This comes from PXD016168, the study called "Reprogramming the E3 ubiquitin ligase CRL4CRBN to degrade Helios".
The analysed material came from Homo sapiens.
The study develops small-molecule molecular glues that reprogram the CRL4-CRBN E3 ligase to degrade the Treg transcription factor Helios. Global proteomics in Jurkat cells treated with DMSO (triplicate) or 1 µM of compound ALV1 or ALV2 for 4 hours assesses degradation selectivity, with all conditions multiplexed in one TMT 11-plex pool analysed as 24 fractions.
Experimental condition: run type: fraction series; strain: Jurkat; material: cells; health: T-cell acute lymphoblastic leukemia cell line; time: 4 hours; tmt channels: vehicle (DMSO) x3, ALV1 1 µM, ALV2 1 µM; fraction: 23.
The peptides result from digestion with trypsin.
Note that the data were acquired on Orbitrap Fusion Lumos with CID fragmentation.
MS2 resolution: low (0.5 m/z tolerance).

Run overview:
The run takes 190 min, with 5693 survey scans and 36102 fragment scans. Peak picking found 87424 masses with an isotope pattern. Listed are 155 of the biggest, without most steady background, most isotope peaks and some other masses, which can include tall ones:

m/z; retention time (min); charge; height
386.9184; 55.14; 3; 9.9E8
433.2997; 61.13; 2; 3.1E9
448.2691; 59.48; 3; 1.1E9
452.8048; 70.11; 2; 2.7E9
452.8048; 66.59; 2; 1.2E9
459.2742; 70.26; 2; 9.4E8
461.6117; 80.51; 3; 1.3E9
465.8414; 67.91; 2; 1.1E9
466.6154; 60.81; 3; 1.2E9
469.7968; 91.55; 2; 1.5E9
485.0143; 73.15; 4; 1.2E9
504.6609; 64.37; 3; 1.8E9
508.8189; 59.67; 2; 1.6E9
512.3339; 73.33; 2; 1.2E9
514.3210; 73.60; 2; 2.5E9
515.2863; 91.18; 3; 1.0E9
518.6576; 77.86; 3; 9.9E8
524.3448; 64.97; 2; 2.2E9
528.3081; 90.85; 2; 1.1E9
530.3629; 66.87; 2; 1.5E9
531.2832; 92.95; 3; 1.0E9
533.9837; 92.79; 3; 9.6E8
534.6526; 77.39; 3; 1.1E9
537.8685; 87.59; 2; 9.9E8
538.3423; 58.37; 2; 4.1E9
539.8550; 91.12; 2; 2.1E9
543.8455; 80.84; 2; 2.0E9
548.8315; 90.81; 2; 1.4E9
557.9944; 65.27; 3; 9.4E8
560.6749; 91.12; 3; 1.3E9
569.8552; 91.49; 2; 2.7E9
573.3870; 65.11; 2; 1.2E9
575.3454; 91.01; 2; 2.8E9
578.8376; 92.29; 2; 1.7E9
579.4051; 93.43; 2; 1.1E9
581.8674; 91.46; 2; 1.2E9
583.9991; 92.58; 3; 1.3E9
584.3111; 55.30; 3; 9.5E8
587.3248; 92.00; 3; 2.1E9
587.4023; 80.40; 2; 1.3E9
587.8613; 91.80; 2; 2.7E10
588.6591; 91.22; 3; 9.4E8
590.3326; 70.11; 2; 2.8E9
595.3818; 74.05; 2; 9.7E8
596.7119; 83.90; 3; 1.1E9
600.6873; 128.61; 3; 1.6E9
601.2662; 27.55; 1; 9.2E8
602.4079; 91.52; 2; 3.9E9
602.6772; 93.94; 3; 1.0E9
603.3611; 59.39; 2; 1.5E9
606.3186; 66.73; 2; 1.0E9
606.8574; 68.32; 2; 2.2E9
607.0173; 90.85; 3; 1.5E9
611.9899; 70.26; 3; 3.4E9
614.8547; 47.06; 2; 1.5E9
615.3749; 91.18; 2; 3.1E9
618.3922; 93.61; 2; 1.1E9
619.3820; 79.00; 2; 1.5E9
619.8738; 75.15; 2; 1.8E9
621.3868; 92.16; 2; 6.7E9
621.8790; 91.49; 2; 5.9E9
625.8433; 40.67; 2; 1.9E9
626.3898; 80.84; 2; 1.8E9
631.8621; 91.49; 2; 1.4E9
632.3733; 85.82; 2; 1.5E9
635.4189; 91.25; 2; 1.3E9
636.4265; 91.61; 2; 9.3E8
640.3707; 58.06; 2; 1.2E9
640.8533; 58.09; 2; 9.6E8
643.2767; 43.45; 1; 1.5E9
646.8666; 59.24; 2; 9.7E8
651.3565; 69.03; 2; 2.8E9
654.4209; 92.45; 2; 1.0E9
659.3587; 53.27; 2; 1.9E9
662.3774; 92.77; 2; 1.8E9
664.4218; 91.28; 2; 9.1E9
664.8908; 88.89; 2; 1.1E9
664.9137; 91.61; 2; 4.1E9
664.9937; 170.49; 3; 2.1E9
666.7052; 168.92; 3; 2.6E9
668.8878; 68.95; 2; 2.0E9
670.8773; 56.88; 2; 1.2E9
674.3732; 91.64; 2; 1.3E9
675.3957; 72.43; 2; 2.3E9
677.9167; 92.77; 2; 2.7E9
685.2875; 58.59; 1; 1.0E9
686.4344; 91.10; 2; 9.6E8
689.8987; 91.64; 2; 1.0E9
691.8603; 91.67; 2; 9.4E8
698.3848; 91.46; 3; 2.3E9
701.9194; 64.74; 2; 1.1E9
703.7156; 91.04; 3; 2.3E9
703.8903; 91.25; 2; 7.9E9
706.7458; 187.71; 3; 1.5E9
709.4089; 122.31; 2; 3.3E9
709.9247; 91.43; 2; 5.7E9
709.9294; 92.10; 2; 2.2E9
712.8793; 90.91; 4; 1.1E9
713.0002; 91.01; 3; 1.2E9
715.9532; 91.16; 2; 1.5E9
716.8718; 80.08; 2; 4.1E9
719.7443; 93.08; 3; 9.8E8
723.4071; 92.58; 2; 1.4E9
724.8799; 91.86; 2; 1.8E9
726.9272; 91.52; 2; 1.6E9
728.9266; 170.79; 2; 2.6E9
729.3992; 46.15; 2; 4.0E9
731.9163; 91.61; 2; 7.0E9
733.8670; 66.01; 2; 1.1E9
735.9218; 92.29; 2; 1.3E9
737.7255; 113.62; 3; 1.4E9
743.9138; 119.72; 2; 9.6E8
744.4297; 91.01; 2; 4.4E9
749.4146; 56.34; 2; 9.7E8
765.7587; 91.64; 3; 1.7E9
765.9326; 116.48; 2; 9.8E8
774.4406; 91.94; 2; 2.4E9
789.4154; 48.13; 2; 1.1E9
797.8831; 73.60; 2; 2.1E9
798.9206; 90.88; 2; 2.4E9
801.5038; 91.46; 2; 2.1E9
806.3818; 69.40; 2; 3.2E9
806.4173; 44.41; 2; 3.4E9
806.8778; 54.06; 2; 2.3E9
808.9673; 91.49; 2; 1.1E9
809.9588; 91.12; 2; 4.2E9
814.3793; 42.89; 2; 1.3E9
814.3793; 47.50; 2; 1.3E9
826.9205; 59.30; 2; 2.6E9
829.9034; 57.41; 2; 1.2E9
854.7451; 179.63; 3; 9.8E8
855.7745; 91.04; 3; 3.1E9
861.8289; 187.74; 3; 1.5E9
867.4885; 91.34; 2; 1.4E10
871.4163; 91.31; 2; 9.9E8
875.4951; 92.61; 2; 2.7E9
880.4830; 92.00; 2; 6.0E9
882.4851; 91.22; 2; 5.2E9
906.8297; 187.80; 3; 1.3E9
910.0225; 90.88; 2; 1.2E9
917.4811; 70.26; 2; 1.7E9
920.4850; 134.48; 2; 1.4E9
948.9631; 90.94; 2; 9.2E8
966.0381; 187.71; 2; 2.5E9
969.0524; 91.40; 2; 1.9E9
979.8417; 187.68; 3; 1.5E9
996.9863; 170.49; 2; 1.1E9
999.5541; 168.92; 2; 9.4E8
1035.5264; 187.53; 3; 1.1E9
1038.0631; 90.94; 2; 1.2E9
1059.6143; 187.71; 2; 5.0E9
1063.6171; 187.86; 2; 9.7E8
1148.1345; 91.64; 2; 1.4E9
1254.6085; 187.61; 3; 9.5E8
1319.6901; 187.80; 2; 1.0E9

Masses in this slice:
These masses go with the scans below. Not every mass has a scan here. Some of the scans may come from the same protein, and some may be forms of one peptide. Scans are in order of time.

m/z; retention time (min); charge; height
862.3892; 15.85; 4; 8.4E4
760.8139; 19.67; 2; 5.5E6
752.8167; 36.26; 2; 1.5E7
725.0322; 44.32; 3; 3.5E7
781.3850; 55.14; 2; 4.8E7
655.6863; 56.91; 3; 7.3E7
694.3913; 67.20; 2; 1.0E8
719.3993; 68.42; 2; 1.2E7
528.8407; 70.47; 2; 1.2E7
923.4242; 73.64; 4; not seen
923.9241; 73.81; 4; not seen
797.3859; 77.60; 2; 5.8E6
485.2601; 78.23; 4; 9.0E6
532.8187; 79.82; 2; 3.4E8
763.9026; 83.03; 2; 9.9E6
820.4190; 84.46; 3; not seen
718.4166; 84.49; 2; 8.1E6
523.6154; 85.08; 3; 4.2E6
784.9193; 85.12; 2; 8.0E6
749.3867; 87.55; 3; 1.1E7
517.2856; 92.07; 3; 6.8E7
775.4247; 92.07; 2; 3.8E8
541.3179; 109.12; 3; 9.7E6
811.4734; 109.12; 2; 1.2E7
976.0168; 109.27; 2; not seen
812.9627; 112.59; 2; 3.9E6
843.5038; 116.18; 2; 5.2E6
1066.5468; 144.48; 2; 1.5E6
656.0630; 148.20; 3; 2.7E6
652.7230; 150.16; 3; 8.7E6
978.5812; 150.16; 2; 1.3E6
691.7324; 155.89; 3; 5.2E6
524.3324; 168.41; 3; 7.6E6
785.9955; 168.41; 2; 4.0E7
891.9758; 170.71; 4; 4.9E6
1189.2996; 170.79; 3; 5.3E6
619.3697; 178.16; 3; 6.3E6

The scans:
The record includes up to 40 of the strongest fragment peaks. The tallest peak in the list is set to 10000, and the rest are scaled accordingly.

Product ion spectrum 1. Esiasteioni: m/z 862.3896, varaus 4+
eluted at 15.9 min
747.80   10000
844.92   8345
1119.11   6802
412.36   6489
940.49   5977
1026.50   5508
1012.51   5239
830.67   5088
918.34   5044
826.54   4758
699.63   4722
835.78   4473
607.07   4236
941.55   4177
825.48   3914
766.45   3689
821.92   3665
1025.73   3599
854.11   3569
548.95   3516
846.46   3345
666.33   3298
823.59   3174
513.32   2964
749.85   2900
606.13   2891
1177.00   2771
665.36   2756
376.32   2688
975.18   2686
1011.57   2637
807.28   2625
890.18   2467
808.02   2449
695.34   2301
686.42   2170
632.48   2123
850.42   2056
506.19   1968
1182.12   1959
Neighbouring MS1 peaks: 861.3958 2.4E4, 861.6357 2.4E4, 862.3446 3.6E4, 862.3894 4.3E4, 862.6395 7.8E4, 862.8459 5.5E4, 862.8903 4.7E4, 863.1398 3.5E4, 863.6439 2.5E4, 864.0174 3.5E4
Peak assignments: [(376.32, "y1"), (412.36, "b6++"), (513.32, "b8++"), (548.95, "b9++"), (632.48, "y4"), (686.42, "b5 or y5-NH3"), (699.63, "b12++"), (749.85, "b13++"), (807.28, "b14++"), (808.02, "y22+++"), (823.59, "b6"), (835.78, "b15++"), (918.34, "y16++"), (975.18, "y17++"), (1025.73, "y18++")]
ID: (+229.16)-QAGEAHMAADGETNGSC(+57.02)ENSDASSHANAAK(+229.16)
Reliability: fairly high
Protein: Histone-lysine N-methyltransferase EHMT1 (EHMT1, Q9H9B1)

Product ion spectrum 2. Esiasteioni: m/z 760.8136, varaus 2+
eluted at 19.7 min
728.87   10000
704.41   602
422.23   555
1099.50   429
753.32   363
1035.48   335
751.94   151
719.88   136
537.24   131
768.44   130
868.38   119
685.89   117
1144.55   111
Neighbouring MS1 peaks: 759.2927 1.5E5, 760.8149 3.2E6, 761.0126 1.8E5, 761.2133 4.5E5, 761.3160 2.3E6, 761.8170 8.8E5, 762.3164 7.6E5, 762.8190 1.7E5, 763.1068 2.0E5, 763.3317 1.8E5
Peak assignments: [(422.23, "y3"), (537.24, "y4"), (753.32, "y6"), (768.44, "b4"), (868.38, "y7"), (1099.50, "b7")]
ID: (+229.16)-M(+15.99)FEDSEDSC(+57.02)R
Reliability: fairly high
Protein: Nuclear body protein SP140-like protein (SP140L, Q9H930)

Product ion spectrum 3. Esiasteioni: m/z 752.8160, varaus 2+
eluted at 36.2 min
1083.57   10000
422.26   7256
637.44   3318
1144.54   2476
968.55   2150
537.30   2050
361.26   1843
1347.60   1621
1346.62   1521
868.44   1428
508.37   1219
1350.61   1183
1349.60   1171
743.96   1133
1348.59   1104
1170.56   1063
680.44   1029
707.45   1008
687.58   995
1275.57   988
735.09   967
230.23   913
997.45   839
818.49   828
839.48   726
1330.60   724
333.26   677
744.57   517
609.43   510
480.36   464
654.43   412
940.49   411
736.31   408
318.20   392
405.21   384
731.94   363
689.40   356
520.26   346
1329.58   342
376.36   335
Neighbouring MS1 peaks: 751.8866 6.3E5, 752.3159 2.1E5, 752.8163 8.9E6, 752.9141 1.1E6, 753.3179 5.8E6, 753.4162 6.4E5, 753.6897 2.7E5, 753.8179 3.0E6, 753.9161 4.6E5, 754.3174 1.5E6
Relative to scan 2, the neutral mass is about 16.00 Da lighter. The peaks in common include scan 2's y3, y4 and y7. Moved by the same mass: scan 2's b7 to 1083.57.
Peak assignments: [(318.20, "y2-NH3"), (333.26, "a1"), (361.26, "b1"), (405.21, "y3-NH3"), (422.26, "y3"), (480.36, "a2"), (508.37, "b2"), (520.26, "y4-NH3"), (537.30, "y4"), (609.43, "a3"), (637.44, "b3"), (743.96, "precursor-H2O++"), (839.48, "b5"), (868.44, "y7"), (940.49, "a6"), (968.55, "b6"), (997.45, "y8"), (1083.57, "b7"), (1144.54, "y9"), (1170.56, "b8"), (1330.60, "b9")]
ID: (+229.16)-MFEDSEDSC(+57.02)R
Reliability: high
Protein: Nuclear body protein SP140-like protein (SP140L, Q9H930)

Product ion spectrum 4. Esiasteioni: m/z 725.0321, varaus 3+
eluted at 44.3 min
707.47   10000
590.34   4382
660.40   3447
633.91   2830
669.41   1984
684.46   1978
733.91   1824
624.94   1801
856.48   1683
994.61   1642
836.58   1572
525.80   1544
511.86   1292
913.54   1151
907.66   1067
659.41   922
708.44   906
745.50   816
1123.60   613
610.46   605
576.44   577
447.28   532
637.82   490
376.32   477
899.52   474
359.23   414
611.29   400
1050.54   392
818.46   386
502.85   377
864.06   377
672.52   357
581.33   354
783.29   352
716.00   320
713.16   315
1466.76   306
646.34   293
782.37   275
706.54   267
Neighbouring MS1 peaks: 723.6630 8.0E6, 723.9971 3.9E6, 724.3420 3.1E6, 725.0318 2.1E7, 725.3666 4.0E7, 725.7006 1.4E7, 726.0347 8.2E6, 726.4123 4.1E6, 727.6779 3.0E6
Peak assignments: [(359.23, "b1"), (376.32, "y1"), (447.28, "y2"), (525.80, "b8++"), (581.33, "b9-H2O++"), (590.34, "b9++"), (610.46, "y3"), (624.94, "b10-H2O++"), (633.91, "b10++"), (659.41, "y10++"), (660.40, "b11-H2O++"), (669.41, "b11++"), (684.46, "b4"), (707.47, "y4"), (708.44, "y4 isotope"), (733.91, "b12++"), (745.50, "y12++"), (782.37, "b13++"), (818.46, "y5-H2O"), (836.58, "y5"), (856.48, "b6"), (864.06, "b14++"), (907.66, "y6"), (913.54, "b7"), (994.61, "y7"), (1050.54, "b8"), (1123.60, "y8"), (1466.76, "b12")]
ID: (+229.16)-EPLDGDGHESAEPYAK(+229.16)
Reliability: high
Protein: Ribonuclease H1 (RNASEH1, O60930)

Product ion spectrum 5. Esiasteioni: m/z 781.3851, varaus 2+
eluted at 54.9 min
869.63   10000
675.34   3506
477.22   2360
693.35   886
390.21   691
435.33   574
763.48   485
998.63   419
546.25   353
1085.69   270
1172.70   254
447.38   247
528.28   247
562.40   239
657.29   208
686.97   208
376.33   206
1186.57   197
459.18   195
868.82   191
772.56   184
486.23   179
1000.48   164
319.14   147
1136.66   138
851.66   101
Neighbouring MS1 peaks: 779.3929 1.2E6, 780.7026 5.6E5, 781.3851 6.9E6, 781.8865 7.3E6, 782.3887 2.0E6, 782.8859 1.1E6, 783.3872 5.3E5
Peak assignments: [(319.14, "b2"), (376.33, "y1"), (390.21, "b3"), (435.33, "y6++"), (447.38, "y2"), (459.18, "b4-H2O"), (477.22, "b4"), (546.25, "b5-H2O"), (562.40, "y3"), (675.34, "y4"), (686.97, "y11++"), (693.35, "b6"), (772.56, "y5"), (851.66, "y6-H2O"), (869.63, "y6"), (998.63, "y7"), (1000.48, "b9"), (1085.69, "y8"), (1172.70, "y9"), (1186.57, "b11")]
ID: (+42.01)-M(+15.99)EASSEPPLDAK(+229.16)
Reliability: high
Protein: COMM domain-containing protein 6 (COMMD6, Q7Z4G1)

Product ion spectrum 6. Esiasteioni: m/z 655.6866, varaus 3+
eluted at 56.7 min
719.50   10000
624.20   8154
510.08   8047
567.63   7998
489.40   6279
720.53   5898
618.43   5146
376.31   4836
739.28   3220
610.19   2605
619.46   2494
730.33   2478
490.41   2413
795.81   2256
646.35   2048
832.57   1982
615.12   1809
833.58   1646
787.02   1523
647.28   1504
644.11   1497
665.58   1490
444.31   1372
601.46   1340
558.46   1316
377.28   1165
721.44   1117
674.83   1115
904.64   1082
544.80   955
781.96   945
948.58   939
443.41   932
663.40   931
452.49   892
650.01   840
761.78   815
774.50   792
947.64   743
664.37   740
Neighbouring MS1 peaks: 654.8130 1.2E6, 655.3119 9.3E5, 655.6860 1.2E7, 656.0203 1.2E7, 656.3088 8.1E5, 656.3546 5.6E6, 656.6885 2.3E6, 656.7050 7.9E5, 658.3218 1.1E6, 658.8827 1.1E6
Peak assignments: [(376.31, "y1"), (377.28, "y1 isotope"), (443.41, "b6-H2O++"), (452.49, "b6++"), (489.40, "y2"), (490.41, "y2 isotope"), (510.08, "b7++"), (558.46, "b8-H2O++"), (567.63, "b8++"), (618.43, "y3"), (619.46, "y3 isotope"), (624.20, "b9++"), (650.01, "precursor-H2O+++"), (665.58, "b10-H2O++"), (719.50, "y4"), (720.53, "y4 isotope"), (739.28, "b11++"), (774.50, "b5"), (832.57, "y5"), (947.64, "y6")]
ID: VDSDK(+229.16)EDDITELK(+229.16)
Reliability: high
Protein: Rap1 GTPase-GDP dissociation stimulator 1 (RAP1GDS1, P52306)

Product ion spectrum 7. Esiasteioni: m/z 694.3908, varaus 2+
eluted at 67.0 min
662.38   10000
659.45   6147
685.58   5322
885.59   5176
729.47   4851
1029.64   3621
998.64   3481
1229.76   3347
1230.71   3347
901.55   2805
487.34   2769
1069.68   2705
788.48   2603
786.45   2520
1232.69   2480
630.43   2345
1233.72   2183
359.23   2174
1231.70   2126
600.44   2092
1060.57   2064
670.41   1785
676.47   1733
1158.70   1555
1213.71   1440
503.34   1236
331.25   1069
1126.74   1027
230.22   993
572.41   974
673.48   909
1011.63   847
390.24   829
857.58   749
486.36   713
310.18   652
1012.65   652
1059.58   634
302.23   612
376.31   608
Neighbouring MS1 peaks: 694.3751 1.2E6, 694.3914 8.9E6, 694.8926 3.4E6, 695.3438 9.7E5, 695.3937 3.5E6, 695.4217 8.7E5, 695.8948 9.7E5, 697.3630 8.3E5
Peak assignments: [(302.23, "y3-NH3"), (331.25, "a1"), (359.23, "b1"), (390.24, "y4"), (486.36, "y5-NH3"), (487.34, "b2"), (503.34, "y5"), (572.41, "a3"), (600.44, "b3"), (659.45, "y7"), (685.58, "precursor-H2O++"), (729.47, "b4"), (786.45, "b5"), (788.48, "y8"), (857.58, "a6"), (885.59, "b6"), (901.55, "y9"), (998.64, "b7"), (1011.63, "y10-H2O"), (1029.64, "y10"), (1069.68, "b8"), (1126.74, "b9"), (1213.71, "b10")]
ID: (+229.16)-EQLEGVLAGSR
Reliability: high
Protein: Capping protein, Arp2/3 and myosin-I linker protein 2 (CARMIL2, Q6F5E8)

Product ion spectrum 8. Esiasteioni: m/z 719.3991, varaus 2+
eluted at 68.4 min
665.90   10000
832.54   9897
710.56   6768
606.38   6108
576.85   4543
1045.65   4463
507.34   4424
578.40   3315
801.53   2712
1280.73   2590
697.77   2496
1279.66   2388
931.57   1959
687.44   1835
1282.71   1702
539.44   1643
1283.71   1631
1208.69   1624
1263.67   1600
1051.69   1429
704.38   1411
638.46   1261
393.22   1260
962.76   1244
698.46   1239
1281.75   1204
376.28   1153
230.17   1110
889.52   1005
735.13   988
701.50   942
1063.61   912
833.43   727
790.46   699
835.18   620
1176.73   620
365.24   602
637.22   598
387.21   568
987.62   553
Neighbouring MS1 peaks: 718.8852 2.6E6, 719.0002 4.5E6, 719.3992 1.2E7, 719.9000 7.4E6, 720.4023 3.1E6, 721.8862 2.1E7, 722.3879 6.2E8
Peak assignments: [(365.24, "a1"), (393.22, "b1"), (507.34, "b2"), (578.40, "a3"), (606.38, "b3"), (710.56, "precursor-H2O++"), (790.46, "b5"), (832.54, "y8"), (833.43, "y8 isotope"), (889.52, "b6"), (931.57, "y9"), (1045.65, "y10"), (1063.61, "b8"), (1176.73, "b9"), (1263.67, "b10")]
ID: (+229.16)-YNVPSVSSISR
Reliability: high
Protein: Paired box protein Pax-1 (PAX1, P15863) (or a close relative)

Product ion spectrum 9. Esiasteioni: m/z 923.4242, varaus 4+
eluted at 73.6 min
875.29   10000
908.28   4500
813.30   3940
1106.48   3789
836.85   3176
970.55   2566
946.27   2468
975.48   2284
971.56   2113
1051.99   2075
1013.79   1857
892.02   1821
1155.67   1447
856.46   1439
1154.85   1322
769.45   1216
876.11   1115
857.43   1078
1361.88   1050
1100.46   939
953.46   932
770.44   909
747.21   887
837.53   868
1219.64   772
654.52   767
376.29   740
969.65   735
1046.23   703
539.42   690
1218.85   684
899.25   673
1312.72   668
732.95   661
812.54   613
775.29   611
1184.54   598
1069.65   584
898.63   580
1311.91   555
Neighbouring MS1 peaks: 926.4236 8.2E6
Peak assignments: [(376.29, "y1"), (539.42, "y2"), (654.52, "y3"), (747.21, "b11++"), (769.45, "y4"), (812.54, "y19+++"), (836.85, "b20+++"), (856.46, "y5"), (953.46, "y6-NH3"), (970.55, "y6"), (1069.65, "y7"), (1154.85, "b18++"), (1184.54, "y8"), (1218.85, "b19++"), (1311.91, "b21++")]
ID: (+229.16)-EEMGNEHISVHPENSDC(+57.02)IQADVNSDDYK(+229.16)
Reliability: fairly high
Protein: Terminal uridylyltransferase 7 (TUT7, Q5VYS8)

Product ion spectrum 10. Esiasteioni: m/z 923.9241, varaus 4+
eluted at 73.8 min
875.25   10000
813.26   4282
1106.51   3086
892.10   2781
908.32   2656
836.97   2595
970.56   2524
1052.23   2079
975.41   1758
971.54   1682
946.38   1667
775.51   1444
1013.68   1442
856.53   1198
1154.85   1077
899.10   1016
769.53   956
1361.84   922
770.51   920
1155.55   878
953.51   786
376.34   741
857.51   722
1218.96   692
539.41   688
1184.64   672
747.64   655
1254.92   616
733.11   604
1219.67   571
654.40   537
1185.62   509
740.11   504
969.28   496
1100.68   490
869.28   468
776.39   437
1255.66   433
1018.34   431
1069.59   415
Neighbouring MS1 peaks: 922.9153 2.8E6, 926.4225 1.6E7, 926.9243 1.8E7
Peak assignments: [(376.34, "y1"), (539.41, "y2"), (654.40, "y3"), (769.53, "y4"), (856.53, "y5"), (857.51, "y5 isotope"), (953.51, "y6-NH3"), (970.56, "y6"), (971.54, "y6 isotope"), (1069.59, "y7"), (1154.85, "b18++"), (1184.64, "y8"), (1185.62, "y8 isotope"), (1255.66, "y9")]
ID: (+229.16)-EEMGNEHISVHPENSDC(+57.02)IQADVNSDDYK(+229.16) at M+2
Reliability: medium
Other contenders: (+229.16)-EEMGN(+0.98)EHISVHPENSDC(+57.02)IQADVNSDDYK(+229.16) at M+1 (very low); (+229.16)-EEMGNEHISVHPEN(+0.98)SDC(+57.02)IQADVNSDDYK(+229.16) at M+1 (very low)
Protein: Terminal uridylyltransferase 7 (TUT7, Q5VYS8)

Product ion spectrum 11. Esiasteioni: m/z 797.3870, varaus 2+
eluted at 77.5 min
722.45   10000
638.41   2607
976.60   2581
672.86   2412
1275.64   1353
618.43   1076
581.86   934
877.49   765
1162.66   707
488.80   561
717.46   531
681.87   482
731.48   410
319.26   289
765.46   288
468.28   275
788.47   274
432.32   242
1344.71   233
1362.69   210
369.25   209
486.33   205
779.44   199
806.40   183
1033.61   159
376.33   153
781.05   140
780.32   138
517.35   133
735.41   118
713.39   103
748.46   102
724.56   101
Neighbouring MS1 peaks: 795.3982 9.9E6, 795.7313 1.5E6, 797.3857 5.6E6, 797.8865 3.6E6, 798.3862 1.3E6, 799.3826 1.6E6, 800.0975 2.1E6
Peak assignments: [(319.26, "y3"), (432.32, "y4"), (618.43, "y6"), (735.41, "b4"), (806.40, "b5"), (877.49, "b6"), (976.60, "b7"), (1033.61, "b8"), (1162.66, "b9"), (1275.64, "b10"), (1344.71, "b11-H2O"), (1362.69, "b11")]
ID: (+229.16)-EDTC(+57.02)AAVGEISVN
Reliability: high
Protein: Importin-4 (IPO4, Q8TEX9)

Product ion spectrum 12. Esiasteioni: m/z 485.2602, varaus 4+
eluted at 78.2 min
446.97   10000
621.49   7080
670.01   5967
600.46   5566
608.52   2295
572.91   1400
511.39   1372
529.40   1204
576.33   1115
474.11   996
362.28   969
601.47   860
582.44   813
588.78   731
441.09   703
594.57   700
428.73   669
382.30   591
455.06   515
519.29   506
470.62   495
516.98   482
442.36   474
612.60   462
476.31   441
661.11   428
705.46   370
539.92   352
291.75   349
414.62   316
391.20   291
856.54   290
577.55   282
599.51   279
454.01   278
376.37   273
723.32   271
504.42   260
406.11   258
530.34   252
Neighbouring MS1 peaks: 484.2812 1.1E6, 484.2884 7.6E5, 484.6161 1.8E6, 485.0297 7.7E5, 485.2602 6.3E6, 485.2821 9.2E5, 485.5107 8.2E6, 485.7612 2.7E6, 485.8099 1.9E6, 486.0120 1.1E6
Peak assignments: [(362.28, "y6++"), (391.20, "y3"), (442.36, "b2"), (446.97, "y11+++"), (474.11, "b11+++"), (504.42, "y8++"), (511.39, "b3-H2O"), (519.29, "y4"), (529.40, "b3"), (530.34, "b3 isotope"), (539.92, "b8++"), (572.91, "y9++"), (576.33, "y5"), (582.44, "b4-H2O"), (600.46, "b4"), (601.47, "b4 isotope"), (608.52, "b9++"), (621.49, "y10++"), (670.01, "y11++"), (723.32, "y6")]
ID: (+229.16)-VLSAPPHFHFGQTN(+0.98)R
Reliability: fairly high
Other contenders: (+229.16)-VLSAPPHFHFGQ(+0.98)TNR (very low)
Protein: Elongation factor 1-gamma (EEF1G, P26641)

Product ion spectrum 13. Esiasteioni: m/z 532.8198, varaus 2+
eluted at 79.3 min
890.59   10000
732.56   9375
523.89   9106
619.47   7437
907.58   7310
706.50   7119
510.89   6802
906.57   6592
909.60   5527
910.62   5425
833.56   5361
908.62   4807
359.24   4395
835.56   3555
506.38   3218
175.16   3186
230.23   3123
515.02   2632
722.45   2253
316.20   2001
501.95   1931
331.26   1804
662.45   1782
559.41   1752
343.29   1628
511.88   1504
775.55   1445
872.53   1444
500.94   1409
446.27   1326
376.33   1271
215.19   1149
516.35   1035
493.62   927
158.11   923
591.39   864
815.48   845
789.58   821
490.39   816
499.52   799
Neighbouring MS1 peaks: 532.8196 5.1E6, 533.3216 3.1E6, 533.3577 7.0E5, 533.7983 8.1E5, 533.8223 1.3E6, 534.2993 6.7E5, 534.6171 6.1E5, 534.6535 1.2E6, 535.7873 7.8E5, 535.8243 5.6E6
Peak assignments: [(158.11, "y1-NH3"), (175.16, "y1"), (215.19, "y2-NH3"), (316.20, "y3-NH3"), (331.26, "a1"), (359.24, "b1"), (446.27, "y4"), (506.38, "b2"), (523.89, "precursor-H2O++"), (559.41, "y5"), (591.39, "a3"), (619.47, "b3"), (706.50, "y6"), (732.56, "b4"), (815.48, "b5-H2O"), (833.56, "b5"), (872.53, "b6-H2O"), (890.59, "b6")]
ID: (+229.16)-EFLLTGR
Reliability: high
Protein: Importin-4 (IPO4, Q8TEX9)

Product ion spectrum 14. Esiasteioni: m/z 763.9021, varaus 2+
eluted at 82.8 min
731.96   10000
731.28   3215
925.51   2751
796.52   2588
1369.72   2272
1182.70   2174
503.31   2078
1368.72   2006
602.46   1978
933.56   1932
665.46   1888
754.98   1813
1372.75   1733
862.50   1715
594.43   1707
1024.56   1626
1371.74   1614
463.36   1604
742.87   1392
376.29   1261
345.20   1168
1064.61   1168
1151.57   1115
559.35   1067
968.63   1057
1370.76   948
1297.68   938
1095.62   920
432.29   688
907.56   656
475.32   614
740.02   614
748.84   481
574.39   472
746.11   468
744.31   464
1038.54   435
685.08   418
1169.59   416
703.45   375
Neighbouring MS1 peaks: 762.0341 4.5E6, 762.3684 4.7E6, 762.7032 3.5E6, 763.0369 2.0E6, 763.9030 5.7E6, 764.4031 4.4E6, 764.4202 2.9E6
Peak assignments: [(345.20, "b1"), (376.29, "y1"), (432.29, "b2"), (463.36, "y2"), (475.32, "a3"), (503.31, "b3"), (574.39, "a4"), (594.43, "y3"), (602.46, "b4"), (665.46, "y4"), (703.45, "a5"), (731.28, "b5"), (754.98, "precursor-H2O++"), (796.52, "y5"), (862.50, "b6"), (907.56, "y6-H2O"), (925.51, "y6"), (933.56, "b7"), (1024.56, "y7"), (1064.61, "b8"), (1095.62, "y8"), (1151.57, "b9"), (1182.70, "y9")]
ID: (+229.16)-DSAVEMAMSK(+229.16)
Reliability: high
Protein: Nesprin-2 (SYNE2, Q8WXH0)

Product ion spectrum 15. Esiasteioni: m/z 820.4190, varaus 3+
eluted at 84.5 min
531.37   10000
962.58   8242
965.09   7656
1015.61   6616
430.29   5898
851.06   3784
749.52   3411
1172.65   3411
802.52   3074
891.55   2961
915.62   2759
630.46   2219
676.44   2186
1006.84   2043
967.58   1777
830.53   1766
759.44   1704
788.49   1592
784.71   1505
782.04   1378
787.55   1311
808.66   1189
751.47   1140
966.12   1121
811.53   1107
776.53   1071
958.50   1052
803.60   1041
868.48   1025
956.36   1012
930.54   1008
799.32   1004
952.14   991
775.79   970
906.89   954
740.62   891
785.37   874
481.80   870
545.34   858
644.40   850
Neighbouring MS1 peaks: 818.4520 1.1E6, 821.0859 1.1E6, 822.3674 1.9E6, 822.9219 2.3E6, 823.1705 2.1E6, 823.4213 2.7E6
Peak assignments: [(430.29, "y4"), (531.37, "y5"), (545.34, "b3"), (630.46, "y6"), (644.40, "y12++"), (676.44, "b4"), (740.62, "y14-H2O++"), (749.52, "y14++"), (751.47, "b12++"), (759.44, "y7"), (785.37, "y15++"), (830.53, "y8"), (851.06, "b14++"), (891.55, "b6"), (915.62, "b15++"), (962.58, "b7"), (965.09, "b16++"), (1015.61, "b17++"), (1172.65, "b9")]
ID: (+229.16)-DSLMSQAPISNQQAEVTPTGR
Reliability: high
Protein: Myomegalin (PDE4DIP, Q5VU43)

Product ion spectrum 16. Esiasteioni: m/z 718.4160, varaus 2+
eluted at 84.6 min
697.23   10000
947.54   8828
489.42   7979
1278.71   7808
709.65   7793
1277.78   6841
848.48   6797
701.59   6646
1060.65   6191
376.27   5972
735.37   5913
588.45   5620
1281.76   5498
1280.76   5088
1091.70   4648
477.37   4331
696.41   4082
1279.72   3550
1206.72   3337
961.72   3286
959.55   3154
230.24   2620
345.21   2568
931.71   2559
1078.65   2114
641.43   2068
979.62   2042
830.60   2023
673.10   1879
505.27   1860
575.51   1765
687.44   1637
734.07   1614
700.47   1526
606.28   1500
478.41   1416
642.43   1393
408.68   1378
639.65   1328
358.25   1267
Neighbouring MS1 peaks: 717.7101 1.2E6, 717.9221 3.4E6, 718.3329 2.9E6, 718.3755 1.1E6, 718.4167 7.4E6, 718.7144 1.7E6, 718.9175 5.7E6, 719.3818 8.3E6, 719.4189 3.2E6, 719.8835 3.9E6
Peak assignments: [(345.21, "b1"), (358.25, "y1-H2O"), (376.27, "y1"), (477.37, "a2"), (489.42, "y2"), (505.27, "b2"), (588.45, "y3"), (606.28, "b3"), (701.59, "y4"), (709.65, "precursor-H2O++"), (735.37, "b4"), (830.60, "y5"), (848.48, "b5"), (931.71, "y6"), (947.54, "b6"), (1060.65, "b7"), (1091.70, "y7")]
ID: (+229.16)-DC(+57.02)TELVLK(+229.16)
Reliability: high
Protein: Zinc finger protein 292 (ZNF292, O60281)

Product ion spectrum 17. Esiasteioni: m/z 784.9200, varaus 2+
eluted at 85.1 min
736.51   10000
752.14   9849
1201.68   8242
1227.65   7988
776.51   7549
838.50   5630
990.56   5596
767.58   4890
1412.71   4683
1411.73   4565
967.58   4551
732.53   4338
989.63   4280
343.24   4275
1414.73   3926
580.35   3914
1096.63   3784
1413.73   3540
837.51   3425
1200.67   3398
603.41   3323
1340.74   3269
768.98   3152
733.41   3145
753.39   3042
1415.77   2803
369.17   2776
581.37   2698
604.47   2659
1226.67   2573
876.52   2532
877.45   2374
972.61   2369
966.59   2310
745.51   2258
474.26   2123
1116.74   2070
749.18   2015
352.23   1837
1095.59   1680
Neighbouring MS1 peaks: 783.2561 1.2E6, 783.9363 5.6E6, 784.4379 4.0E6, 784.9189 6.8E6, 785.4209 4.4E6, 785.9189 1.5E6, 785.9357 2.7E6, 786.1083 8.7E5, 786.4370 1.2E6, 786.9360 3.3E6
Peak assignments: [(343.24, "b1"), (352.23, "y3-NH3"), (369.17, "y3"), (474.26, "b2"), (580.35, "y5"), (603.41, "b3"), (732.53, "b4"), (837.51, "y8"), (876.52, "b6"), (966.59, "y9"), (989.63, "b7"), (1095.59, "y10"), (1200.67, "b9"), (1226.67, "y11")]
ID: (+229.16)-LMEEGSLPNPPR
Reliability: high
Protein: Nuclear body protein SP140-like protein (SP140L, Q9H930)

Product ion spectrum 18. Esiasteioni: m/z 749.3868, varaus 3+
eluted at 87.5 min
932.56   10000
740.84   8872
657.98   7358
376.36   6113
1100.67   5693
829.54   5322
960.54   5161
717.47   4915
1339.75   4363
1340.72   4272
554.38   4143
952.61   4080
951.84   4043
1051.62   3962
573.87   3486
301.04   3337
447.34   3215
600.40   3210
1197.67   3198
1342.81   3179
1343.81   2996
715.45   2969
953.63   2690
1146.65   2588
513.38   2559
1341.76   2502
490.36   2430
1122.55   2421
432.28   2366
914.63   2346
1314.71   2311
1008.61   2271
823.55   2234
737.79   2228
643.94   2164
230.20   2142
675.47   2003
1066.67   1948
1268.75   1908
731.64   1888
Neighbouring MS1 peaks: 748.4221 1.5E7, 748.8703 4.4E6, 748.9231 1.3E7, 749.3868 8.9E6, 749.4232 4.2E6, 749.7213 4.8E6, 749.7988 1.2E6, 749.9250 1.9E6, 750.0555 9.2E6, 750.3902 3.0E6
Peak assignments: [(301.04, "y3++"), (376.36, "y1"), (513.38, "y2"), (554.38, "b3"), (573.87, "y7++"), (600.40, "y3"), (643.94, "b9++"), (657.98, "y9++"), (715.45, "y4"), (717.47, "b4"), (829.54, "y5"), (914.63, "b6-H2O"), (932.56, "b6"), (951.84, "y14++"), (960.54, "y6"), (1100.67, "b8"), (1146.65, "y7"), (1268.75, "b9-H2O"), (1314.71, "y9")]
ID: (+229.16)-NPIYSQPAWMNDSHK(+229.16)
Reliability: high
Protein: Terminal uridylyltransferase 7 (TUT7, Q5VYS8)

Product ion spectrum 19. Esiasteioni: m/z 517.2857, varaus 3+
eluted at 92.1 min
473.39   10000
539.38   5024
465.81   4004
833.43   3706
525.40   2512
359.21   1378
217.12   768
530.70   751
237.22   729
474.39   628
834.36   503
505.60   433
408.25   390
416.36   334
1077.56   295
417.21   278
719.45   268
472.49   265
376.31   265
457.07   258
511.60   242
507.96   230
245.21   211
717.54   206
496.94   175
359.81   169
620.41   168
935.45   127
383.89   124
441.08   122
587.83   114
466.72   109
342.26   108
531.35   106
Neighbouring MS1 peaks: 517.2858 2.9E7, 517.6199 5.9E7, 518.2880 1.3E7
Peak assignments: [(237.22, "y2++"), (359.21, "y4++ or y1-NH3"), (376.31, "y1"), (465.81, "b6++"), (473.39, "y2"), (474.39, "y2 isotope"), (511.60, "precursor-H2O+++"), (531.35, "b2"), (539.38, "b7++"), (620.41, "y3"), (717.54, "y4"), (719.45, "b4"), (833.43, "b5"), (834.36, "b5 isotope"), (1077.56, "b7")]
ID: (+229.16)-WDSTNPFPK(+229.16)
Reliability: high
Protein: Protein THEMIS (THEMIS, Q8N1K5)

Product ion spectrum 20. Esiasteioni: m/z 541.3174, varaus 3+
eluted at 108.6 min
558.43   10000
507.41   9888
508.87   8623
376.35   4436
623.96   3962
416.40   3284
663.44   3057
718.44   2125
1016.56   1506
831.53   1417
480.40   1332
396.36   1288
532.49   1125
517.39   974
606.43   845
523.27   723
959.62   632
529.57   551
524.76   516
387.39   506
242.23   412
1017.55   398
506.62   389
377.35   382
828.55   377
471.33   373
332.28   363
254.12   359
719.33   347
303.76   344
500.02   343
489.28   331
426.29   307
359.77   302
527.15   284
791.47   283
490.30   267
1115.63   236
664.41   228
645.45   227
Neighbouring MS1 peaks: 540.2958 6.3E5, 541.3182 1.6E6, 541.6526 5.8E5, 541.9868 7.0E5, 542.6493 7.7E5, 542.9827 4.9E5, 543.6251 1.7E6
Peak assignments: [(254.12, "y2++"), (303.76, "y3++"), (332.28, "y4++"), (376.35, "y1"), (377.35, "y1 isotope"), (396.36, "y5++"), (416.40, "b5++"), (426.29, "b2"), (471.33, "b6-H2O++"), (480.40, "b6++"), (489.28, "y2-H2O"), (500.02, "b7-H2O++"), (507.41, "y2"), (508.87, "b7++"), (517.39, "y7++"), (558.43, "b8++"), (606.43, "y3"), (623.96, "b9++"), (645.45, "y4-H2O"), (663.44, "y4"), (664.41, "y4 isotope"), (718.44, "b4"), (719.33, "b4 isotope"), (791.47, "y5"), (831.53, "b5"), (959.62, "b6"), (1016.56, "b7"), (1017.55, "b7 isotope"), (1115.63, "b8")]
ID: (+229.16)-PVYEIQGVMK(+229.16)
Reliability: high
Protein: Protein THEMIS (THEMIS, Q8N1K5)

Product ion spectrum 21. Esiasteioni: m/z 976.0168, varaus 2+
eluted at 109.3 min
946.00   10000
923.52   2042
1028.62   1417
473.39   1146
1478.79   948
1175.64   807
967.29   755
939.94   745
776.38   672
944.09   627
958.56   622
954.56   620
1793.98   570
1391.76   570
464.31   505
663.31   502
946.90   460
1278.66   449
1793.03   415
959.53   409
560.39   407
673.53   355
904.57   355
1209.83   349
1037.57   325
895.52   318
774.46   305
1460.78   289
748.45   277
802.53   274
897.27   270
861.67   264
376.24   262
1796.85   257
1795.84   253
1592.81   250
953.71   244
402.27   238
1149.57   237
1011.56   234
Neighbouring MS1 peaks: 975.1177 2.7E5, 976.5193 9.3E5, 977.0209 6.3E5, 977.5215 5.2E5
Peak assignments: [(376.24, "y1"), (473.39, "y2"), (560.39, "y3"), (663.31, "b4"), (673.53, "y4"), (748.45, "a5"), (776.38, "b5"), (802.53, "y5"), (895.52, "a6"), (923.52, "b6"), (967.29, "precursor-H2O++"), (1011.56, "y7-NH3"), (1028.62, "y7"), (1149.57, "b8"), (1175.64, "y8"), (1278.66, "b9"), (1391.76, "b10"), (1460.78, "b11-H2O"), (1478.79, "b11"), (1592.81, "y12")]
ID: (+229.16)-EGSC(+57.02)IFPEELSPK(+229.16)
Reliability: high
Protein: Partner and localizer of BRCA2 (PALB2, Q86YC2)

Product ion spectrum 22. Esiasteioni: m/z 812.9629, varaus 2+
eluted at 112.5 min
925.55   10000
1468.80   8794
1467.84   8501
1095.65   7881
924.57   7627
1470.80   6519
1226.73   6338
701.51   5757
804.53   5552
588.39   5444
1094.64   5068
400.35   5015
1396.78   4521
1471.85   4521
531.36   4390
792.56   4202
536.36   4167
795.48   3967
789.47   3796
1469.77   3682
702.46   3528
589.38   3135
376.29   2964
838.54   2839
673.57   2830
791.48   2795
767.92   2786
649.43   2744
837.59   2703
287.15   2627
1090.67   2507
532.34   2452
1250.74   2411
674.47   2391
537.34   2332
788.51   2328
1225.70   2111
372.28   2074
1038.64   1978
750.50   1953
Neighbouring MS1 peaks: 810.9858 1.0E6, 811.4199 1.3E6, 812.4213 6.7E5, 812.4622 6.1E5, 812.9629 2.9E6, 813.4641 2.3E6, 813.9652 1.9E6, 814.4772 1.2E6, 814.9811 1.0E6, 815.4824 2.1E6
Peak assignments: [(287.15, "b1"), (372.28, "a2"), (376.29, "y1"), (400.35, "b2"), (531.36, "b3"), (536.36, "y2"), (588.39, "b4"), (649.43, "y3"), (673.57, "a5"), (701.51, "b5"), (750.50, "y4"), (788.51, "b6"), (837.59, "y5"), (924.57, "y6"), (1094.64, "y8"), (1225.70, "y9")]
ID: (+229.16)-GLMGISSTLC(+57.02)K(+229.16)
Reliability: high
Protein: NF-kappa-B inhibitor epsilon (NFKBIE, O00221)

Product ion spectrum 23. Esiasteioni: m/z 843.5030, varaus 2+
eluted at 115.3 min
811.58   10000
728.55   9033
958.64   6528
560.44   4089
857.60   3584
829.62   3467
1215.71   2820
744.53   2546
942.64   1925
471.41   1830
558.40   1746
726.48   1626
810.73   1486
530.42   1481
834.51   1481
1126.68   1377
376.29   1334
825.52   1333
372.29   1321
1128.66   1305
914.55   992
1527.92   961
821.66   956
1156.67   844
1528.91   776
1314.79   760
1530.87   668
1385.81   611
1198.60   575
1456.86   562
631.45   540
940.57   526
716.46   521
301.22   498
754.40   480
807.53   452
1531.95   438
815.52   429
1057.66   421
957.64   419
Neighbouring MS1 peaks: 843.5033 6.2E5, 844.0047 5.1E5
Peak assignments: [(301.22, "b1"), (372.29, "b2"), (376.29, "y1"), (471.41, "b3"), (530.42, "a4"), (558.40, "b4"), (560.44, "y3"), (631.45, "y4"), (716.46, "a5"), (726.48, "b5-H2O"), (728.55, "y5"), (744.53, "b5"), (811.58, "y6-H2O"), (829.62, "y6"), (834.51, "precursor-H2O++"), (857.60, "b6"), (940.57, "b7-H2O"), (942.64, "y7"), (958.64, "b7"), (1126.68, "b9"), (1128.66, "y8"), (1198.60, "y9-NH3"), (1215.71, "y9"), (1314.79, "y10"), (1385.81, "y11")]
ID: (+229.16)-AAVSWLTPAPSK(+229.16)
Reliability: high
Protein: Interferon-stimulated 20 kDa exonuclease-like 2 (ISG20L2, Q9H9L3)

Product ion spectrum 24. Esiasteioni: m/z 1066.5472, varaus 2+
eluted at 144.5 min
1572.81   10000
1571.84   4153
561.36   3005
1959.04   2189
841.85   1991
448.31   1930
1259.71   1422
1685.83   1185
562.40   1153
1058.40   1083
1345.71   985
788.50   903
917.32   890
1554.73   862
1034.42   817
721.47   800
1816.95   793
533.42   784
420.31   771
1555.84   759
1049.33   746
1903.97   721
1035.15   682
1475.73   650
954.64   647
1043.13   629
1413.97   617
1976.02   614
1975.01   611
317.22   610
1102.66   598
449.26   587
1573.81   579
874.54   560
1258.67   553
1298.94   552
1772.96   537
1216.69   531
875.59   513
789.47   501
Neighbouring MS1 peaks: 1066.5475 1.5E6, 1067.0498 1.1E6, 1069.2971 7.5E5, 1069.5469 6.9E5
Peak assignments: [(317.22, "b1"), (420.31, "a2"), (448.31, "b2"), (449.26, "b2 isotope"), (533.42, "a3"), (561.36, "b3"), (562.40, "b3 isotope"), (788.50, "y7"), (789.47, "y7 isotope"), (874.54, "b6"), (1058.40, "precursor-NH3++"), (1102.66, "b8"), (1258.67, "y11"), (1554.73, "y14-NH3"), (1555.84, "y14-NH3 isotope"), (1571.84, "y14")]
ID: (+229.16)-SMLPSENNIENSLLADR
Reliability: fairly high
Protein: Zinc finger protein 292 (ZNF292, O60281)

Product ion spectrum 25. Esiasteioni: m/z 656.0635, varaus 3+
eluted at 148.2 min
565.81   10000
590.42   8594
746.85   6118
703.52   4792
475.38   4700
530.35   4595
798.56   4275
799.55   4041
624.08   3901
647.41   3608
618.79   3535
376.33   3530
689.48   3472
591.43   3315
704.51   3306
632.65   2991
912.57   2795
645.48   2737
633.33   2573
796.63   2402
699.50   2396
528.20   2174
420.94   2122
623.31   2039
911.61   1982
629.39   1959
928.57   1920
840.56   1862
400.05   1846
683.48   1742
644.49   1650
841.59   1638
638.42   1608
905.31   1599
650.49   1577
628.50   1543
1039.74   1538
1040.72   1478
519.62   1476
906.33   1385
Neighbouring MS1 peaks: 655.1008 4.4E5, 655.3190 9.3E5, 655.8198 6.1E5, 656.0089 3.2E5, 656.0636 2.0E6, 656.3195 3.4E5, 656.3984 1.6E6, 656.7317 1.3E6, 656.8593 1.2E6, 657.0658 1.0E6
Peak assignments: [(376.33, "y1"), (420.94, "y5++"), (475.38, "y2"), (590.42, "y3"), (591.43, "y3 isotope"), (628.50, "b4"), (632.65, "b10++"), (650.49, "precursor-H2O+++"), (699.50, "b5"), (703.52, "y4"), (746.85, "b12++"), (798.56, "b6"), (840.56, "y5"), (911.61, "b7"), (1039.74, "b8")]
ID: (+229.16)-VAVEAVIQSHLDVK(+229.16)
Reliability: high
Protein: Partner and localizer of BRCA2 (PALB2, Q86YC2)

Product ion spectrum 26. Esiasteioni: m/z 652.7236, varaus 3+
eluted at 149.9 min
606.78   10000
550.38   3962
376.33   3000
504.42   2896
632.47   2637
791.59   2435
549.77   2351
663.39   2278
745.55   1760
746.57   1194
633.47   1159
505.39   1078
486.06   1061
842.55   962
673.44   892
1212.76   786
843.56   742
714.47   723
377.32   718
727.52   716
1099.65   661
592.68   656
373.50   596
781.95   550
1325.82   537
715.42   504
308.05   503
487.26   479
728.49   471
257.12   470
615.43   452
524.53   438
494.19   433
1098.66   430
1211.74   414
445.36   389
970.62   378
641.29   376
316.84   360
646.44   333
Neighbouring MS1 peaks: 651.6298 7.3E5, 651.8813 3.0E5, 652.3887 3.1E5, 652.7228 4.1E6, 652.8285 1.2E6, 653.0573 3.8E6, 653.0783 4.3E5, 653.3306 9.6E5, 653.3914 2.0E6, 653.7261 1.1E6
Peak assignments: [(316.84, "y3++"), (373.50, "y4++"), (376.33, "y1"), (377.32, "y1 isotope"), (486.06, "b6++"), (504.42, "y2"), (505.39, "y2 isotope"), (549.77, "b7++"), (606.78, "b8++"), (615.43, "y3-NH3"), (632.47, "y3"), (633.47, "y3 isotope"), (714.47, "b4"), (745.55, "y4"), (781.95, "b11-H2O++"), (842.55, "b5"), (970.62, "b6"), (1098.66, "b7"), (1211.74, "b8")]
ID: (+229.16)-LEEIQQQILQQK(+229.16)
Reliability: high
Protein: Nesprin-2 (SYNE2, Q8WXH0)

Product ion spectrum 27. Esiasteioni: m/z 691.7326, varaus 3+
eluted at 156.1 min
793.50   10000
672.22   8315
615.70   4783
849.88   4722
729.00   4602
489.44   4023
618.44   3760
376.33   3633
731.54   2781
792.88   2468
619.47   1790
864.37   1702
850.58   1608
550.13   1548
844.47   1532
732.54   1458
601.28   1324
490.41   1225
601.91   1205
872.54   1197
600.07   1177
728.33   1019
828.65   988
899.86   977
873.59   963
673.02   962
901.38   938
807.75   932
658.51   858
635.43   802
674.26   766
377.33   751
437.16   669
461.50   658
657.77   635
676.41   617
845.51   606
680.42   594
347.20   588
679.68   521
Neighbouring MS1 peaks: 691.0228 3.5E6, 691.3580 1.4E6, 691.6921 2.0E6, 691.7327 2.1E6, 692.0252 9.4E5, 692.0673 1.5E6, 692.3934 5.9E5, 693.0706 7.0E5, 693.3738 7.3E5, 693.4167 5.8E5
Peak assignments: [(376.33, "y1"), (377.33, "y1 isotope"), (489.44, "y2"), (490.41, "y2 isotope"), (550.13, "b7++"), (615.70, "b8++"), (618.44, "y3"), (619.47, "y3 isotope"), (672.22, "b9++"), (728.33, "b10++"), (731.54, "y4"), (732.54, "y4 isotope"), (792.88, "b11++"), (844.47, "y5 or a5"), (849.88, "b12++"), (872.54, "b5")]
ID: (+229.16)-IHQYTPEMILEIK(+229.16)
Reliability: high
Protein: Zinc finger protein 292 (ZNF292, O60281)

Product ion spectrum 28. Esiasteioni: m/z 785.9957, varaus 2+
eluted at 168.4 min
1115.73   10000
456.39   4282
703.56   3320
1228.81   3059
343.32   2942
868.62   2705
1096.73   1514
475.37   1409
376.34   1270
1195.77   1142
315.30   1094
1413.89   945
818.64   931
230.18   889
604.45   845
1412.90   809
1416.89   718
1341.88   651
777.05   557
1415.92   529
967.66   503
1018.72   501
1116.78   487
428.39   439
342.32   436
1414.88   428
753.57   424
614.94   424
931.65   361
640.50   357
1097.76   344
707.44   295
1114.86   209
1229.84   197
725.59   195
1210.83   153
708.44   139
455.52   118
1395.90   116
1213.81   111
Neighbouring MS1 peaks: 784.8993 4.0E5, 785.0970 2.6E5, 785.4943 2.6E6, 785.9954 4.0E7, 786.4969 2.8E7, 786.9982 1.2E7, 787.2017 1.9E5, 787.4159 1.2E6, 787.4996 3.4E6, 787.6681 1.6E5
Peak assignments: [(315.30, "a1"), (343.32, "b1"), (376.34, "y1"), (428.39, "a2"), (456.39, "b2"), (475.37, "y2"), (604.45, "y3"), (614.94, "y9++"), (640.50, "b4"), (703.56, "y4"), (753.57, "b5"), (777.05, "precursor-H2O++"), (818.64, "y5"), (868.62, "b6"), (931.65, "y6"), (967.66, "b7"), (1018.72, "y7"), (1096.73, "b8"), (1115.73, "y8"), (1116.78, "y8 isotope"), (1195.77, "b9"), (1210.83, "y9-H2O"), (1228.81, "y9"), (1229.84, "y9 isotope")]
ID: (+229.16)-ILPSLDVEVK(+229.16)
Reliability: high
Protein: Protein THEMIS (THEMIS, Q8N1K5)

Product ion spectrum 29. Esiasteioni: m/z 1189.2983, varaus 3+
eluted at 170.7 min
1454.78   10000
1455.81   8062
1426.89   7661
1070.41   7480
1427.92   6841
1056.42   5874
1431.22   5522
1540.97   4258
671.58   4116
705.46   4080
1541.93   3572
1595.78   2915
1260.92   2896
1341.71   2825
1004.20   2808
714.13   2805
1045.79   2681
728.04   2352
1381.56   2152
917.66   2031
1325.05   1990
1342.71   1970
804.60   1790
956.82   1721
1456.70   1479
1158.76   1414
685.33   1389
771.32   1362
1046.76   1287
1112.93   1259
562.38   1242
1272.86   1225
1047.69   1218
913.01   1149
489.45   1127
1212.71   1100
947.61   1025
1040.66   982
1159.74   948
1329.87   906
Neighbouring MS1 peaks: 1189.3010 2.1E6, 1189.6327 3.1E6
Peak assignments: [(489.45, "y2"), (671.58, "b10++"), (705.46, "y4"), (714.13, "y11++"), (728.04, "b11++"), (804.60, "y5"), (913.01, "b15++"), (917.66, "y6"), (947.61, "b16-H2O++"), (956.82, "b16++"), (1004.20, "b17-H2O++"), (1040.66, "b7"), (1045.79, "y7"), (1046.76, "y7 isotope"), (1056.42, "y18++"), (1070.41, "b18++"), (1158.76, "y8"), (1159.74, "y8 isotope"), (1212.71, "b9"), (1272.86, "y9"), (1325.05, "b23++"), (1329.87, "y10"), (1341.71, "b10"), (1342.71, "b10 isotope"), (1381.56, "b24++"), (1426.89, "y11"), (1427.92, "y11 isotope"), (1431.22, "b25++"), (1454.78, "b11"), (1455.81, "b11 isotope"), (1541.93, "y12"), (1595.78, "b28++")]
ID: (+229.16)-HSVEQTETAELPASDSIN(+0.98)PGNLQLVSELK(+229.16)
Reliability: medium
Protein: Partner and localizer of BRCA2 (PALB2, Q86YC2), if the peptide is right

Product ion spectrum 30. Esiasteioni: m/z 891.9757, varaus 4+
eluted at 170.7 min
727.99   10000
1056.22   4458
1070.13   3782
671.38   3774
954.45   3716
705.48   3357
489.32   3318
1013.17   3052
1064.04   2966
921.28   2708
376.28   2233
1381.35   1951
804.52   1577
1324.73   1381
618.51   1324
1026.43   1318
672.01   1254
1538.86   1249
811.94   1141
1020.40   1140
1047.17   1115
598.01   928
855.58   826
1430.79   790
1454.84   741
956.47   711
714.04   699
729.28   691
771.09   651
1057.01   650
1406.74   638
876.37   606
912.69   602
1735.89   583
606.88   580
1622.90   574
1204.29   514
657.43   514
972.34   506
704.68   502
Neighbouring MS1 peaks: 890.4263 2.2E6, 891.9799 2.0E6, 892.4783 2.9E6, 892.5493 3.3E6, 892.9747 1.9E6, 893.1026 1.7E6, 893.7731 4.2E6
Peak assignments: [(376.28, "y1"), (489.32, "y2"), (598.01, "b9-H2O++"), (606.88, "b9++"), (618.51, "y3"), (671.38, "b10++"), (705.48, "y4"), (714.04, "y11++"), (727.99, "b11++"), (771.09, "y12++"), (804.52, "y5"), (811.94, "b13++"), (855.58, "b14++"), (956.47, "b16++"), (972.34, "y16++"), (1013.17, "b17++"), (1047.17, "y18-H2O++"), (1056.22, "y18++"), (1070.13, "b18++"), (1324.73, "b23++ or b10-NH3"), (1381.35, "b24++"), (1430.79, "b25++"), (1454.84, "b11"), (1538.86, "b27++"), (1622.90, "b13")]
ID: (+229.16)-HSVEQTETAELPASDSINPGNLQLVSELK(+229.16)
Reliability: high
Protein: Partner and localizer of BRCA2 (PALB2, Q86YC2)

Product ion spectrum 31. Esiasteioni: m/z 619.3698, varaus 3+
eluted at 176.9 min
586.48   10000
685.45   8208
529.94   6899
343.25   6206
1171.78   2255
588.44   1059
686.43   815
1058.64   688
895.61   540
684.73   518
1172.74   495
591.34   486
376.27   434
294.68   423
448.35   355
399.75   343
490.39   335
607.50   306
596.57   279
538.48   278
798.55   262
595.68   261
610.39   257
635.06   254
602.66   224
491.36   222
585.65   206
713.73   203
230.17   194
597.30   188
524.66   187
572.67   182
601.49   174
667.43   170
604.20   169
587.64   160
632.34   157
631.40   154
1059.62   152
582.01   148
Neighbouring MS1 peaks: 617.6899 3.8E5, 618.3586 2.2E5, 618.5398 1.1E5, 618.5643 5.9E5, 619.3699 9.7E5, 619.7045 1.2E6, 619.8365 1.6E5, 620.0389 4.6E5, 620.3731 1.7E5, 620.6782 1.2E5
Peak assignments: [(294.68, "y3++"), (343.25, "b1"), (376.27, "y1"), (399.75, "y5++"), (448.35, "b6++"), (529.94, "b7++"), (586.48, "b8++"), (588.44, "y3"), (635.06, "b9++"), (685.45, "y4"), (686.43, "y4 isotope"), (798.55, "y5"), (895.61, "b6"), (1058.64, "b7"), (1059.62, "b7 isotope"), (1171.78, "b8"), (1172.74, "b8 isotope")]
ID: (+229.16)-LPVDLQYLPPDK(+229.16)
Reliability: high
Protein: Protein HGH1 homolog (HGH1, Q9BTY7)

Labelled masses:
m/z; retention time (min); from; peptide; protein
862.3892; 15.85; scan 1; (+229.16)-QAGEAHMAADGETNGSC(+57.02)ENSDASSHANAAK(+229.16); EHMT1
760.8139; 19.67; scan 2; (+229.16)-M(+15.99)FEDSEDSC(+57.02)R; SP140L
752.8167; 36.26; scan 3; (+229.16)-MFEDSEDSC(+57.02)R; SP140L
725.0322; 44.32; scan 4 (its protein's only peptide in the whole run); (+229.16)-EPLDGDGHESAEPYAK(+229.16); RNASEH1 (rests on one peptide)
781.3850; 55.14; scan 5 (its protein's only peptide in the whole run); (+42.01)-M(+15.99)EASSEPPLDAK(+229.16); COMMD6 (rests on one peptide)
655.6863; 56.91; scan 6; VDSDK(+229.16)EDDITELK(+229.16); RAP1GDS1
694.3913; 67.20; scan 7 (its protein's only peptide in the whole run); (+229.16)-EQLEGVLAGSR; CARMIL2 (rests on one peptide)
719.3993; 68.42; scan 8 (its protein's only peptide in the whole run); (+229.16)-YNVPSVSSISR; PAX1 (or a close relative) (rests on one peptide)
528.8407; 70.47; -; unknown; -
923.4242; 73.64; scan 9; (+229.16)-EEMGNEHISVHPENSDC(+57.02)IQADVNSDDYK(+229.16); TUT7
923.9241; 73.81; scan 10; (+229.16)-EEMGNEHISVHPENSDC(+57.02)IQADVNSDDYK(+229.16) at M+2 (uncertain); TUT7
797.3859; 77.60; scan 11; (+229.16)-EDTC(+57.02)AAVGEISVN; IPO4
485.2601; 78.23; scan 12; (+229.16)-VLSAPPHFHFGQTN(+0.98)R (site uncertain); EEF1G
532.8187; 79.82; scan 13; (+229.16)-EFLLTGR; IPO4
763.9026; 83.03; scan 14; (+229.16)-DSAVEMAMSK(+229.16); SYNE2
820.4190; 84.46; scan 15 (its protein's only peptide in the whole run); (+229.16)-DSLMSQAPISNQQAEVTPTGR; PDE4DIP (rests on one peptide)
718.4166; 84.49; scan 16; (+229.16)-DC(+57.02)TELVLK(+229.16); ZNF292
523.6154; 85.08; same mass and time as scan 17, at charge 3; (+229.16)-LMEEGSLPNPPR; SP140L
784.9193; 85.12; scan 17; (+229.16)-LMEEGSLPNPPR; SP140L
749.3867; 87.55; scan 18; (+229.16)-NPIYSQPAWMNDSHK(+229.16); TUT7
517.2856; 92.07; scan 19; (+229.16)-WDSTNPFPK(+229.16); THEMIS
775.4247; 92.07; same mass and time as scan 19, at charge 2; (+229.16)-WDSTNPFPK(+229.16); THEMIS
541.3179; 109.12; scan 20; (+229.16)-PVYEIQGVMK(+229.16); THEMIS
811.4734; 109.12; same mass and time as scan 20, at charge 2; (+229.16)-PVYEIQGVMK(+229.16); THEMIS
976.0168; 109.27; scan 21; (+229.16)-EGSC(+57.02)IFPEELSPK(+229.16); PALB2
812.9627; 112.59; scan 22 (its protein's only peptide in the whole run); (+229.16)-GLMGISSTLC(+57.02)K(+229.16); NFKBIE (rests on one peptide)
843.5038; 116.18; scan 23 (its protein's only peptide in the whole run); (+229.16)-AAVSWLTPAPSK(+229.16); ISG20L2 (rests on one peptide)
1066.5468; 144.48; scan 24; (+229.16)-SMLPSENNIENSLLADR; ZNF292
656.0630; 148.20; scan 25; (+229.16)-VAVEAVIQSHLDVK(+229.16); PALB2
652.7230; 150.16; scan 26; (+229.16)-LEEIQQQILQQK(+229.16); SYNE2
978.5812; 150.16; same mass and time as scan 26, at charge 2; (+229.16)-LEEIQQQILQQK(+229.16); SYNE2
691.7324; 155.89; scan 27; (+229.16)-IHQYTPEMILEIK(+229.16); ZNF292
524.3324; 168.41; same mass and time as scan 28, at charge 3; (+229.16)-ILPSLDVEVK(+229.16); THEMIS
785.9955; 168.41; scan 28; (+229.16)-ILPSLDVEVK(+229.16); THEMIS
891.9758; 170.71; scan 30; (+229.16)-HSVEQTETAELPASDSINPGNLQLVSELK(+229.16); PALB2
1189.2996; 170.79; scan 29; (+229.16)-HSVEQTETAELPASDSIN(+0.98)PGNLQLVSELK(+229.16) (uncertain); PALB2, if the peptide is right
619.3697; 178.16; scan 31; (+229.16)-LPVDLQYLPPDK(+229.16); HGH1

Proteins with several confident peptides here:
- Scans 2, 3 and 17: 2 peptides of Nuclear body protein SP140-like protein (SP140L, Q9H930). These scans cover residues 88-97 and 367-378 of its 580 residues.
- Scans 9, 10 and 18: 2 peptides of Terminal uridylyltransferase 7 (TUT7, Q5VYS8). These scans cover residues 81-95 and 710-737 of its 1495 residues.
- Scans 11 and 13: 2 peptides of Importin-4 (IPO4, Q8TEX9). These scans cover residues 528-534 and 674-686 of its 1081 residues.
- Scans 14 and 26: 2 peptides of Nesprin-2 (SYNE2, Q8WXH0). These scans cover residues 1783-1794 and 2408-2417 of its 6885 residues.
- Scans 16, 24 and 27: 3 peptides of Zinc finger protein 292 (ZNF292, O60281). These scans cover residues 870-886, 1926-1938 and 2676-2683 of its 2723 residues.
- Scans 19, 20 and 28: 3 peptides of Protein THEMIS (THEMIS, Q8N1K5). These scans cover residues 209-217, 227-236 and 244-253 of its 641 residues.
- Scans 21, 25 and 30: 3 peptides of Partner and localizer of BRCA2 (PALB2, Q86YC2). These scans cover residues 423-436, 650-662 and 834-862 of its 1186 residues. Scan 29 may belong here too.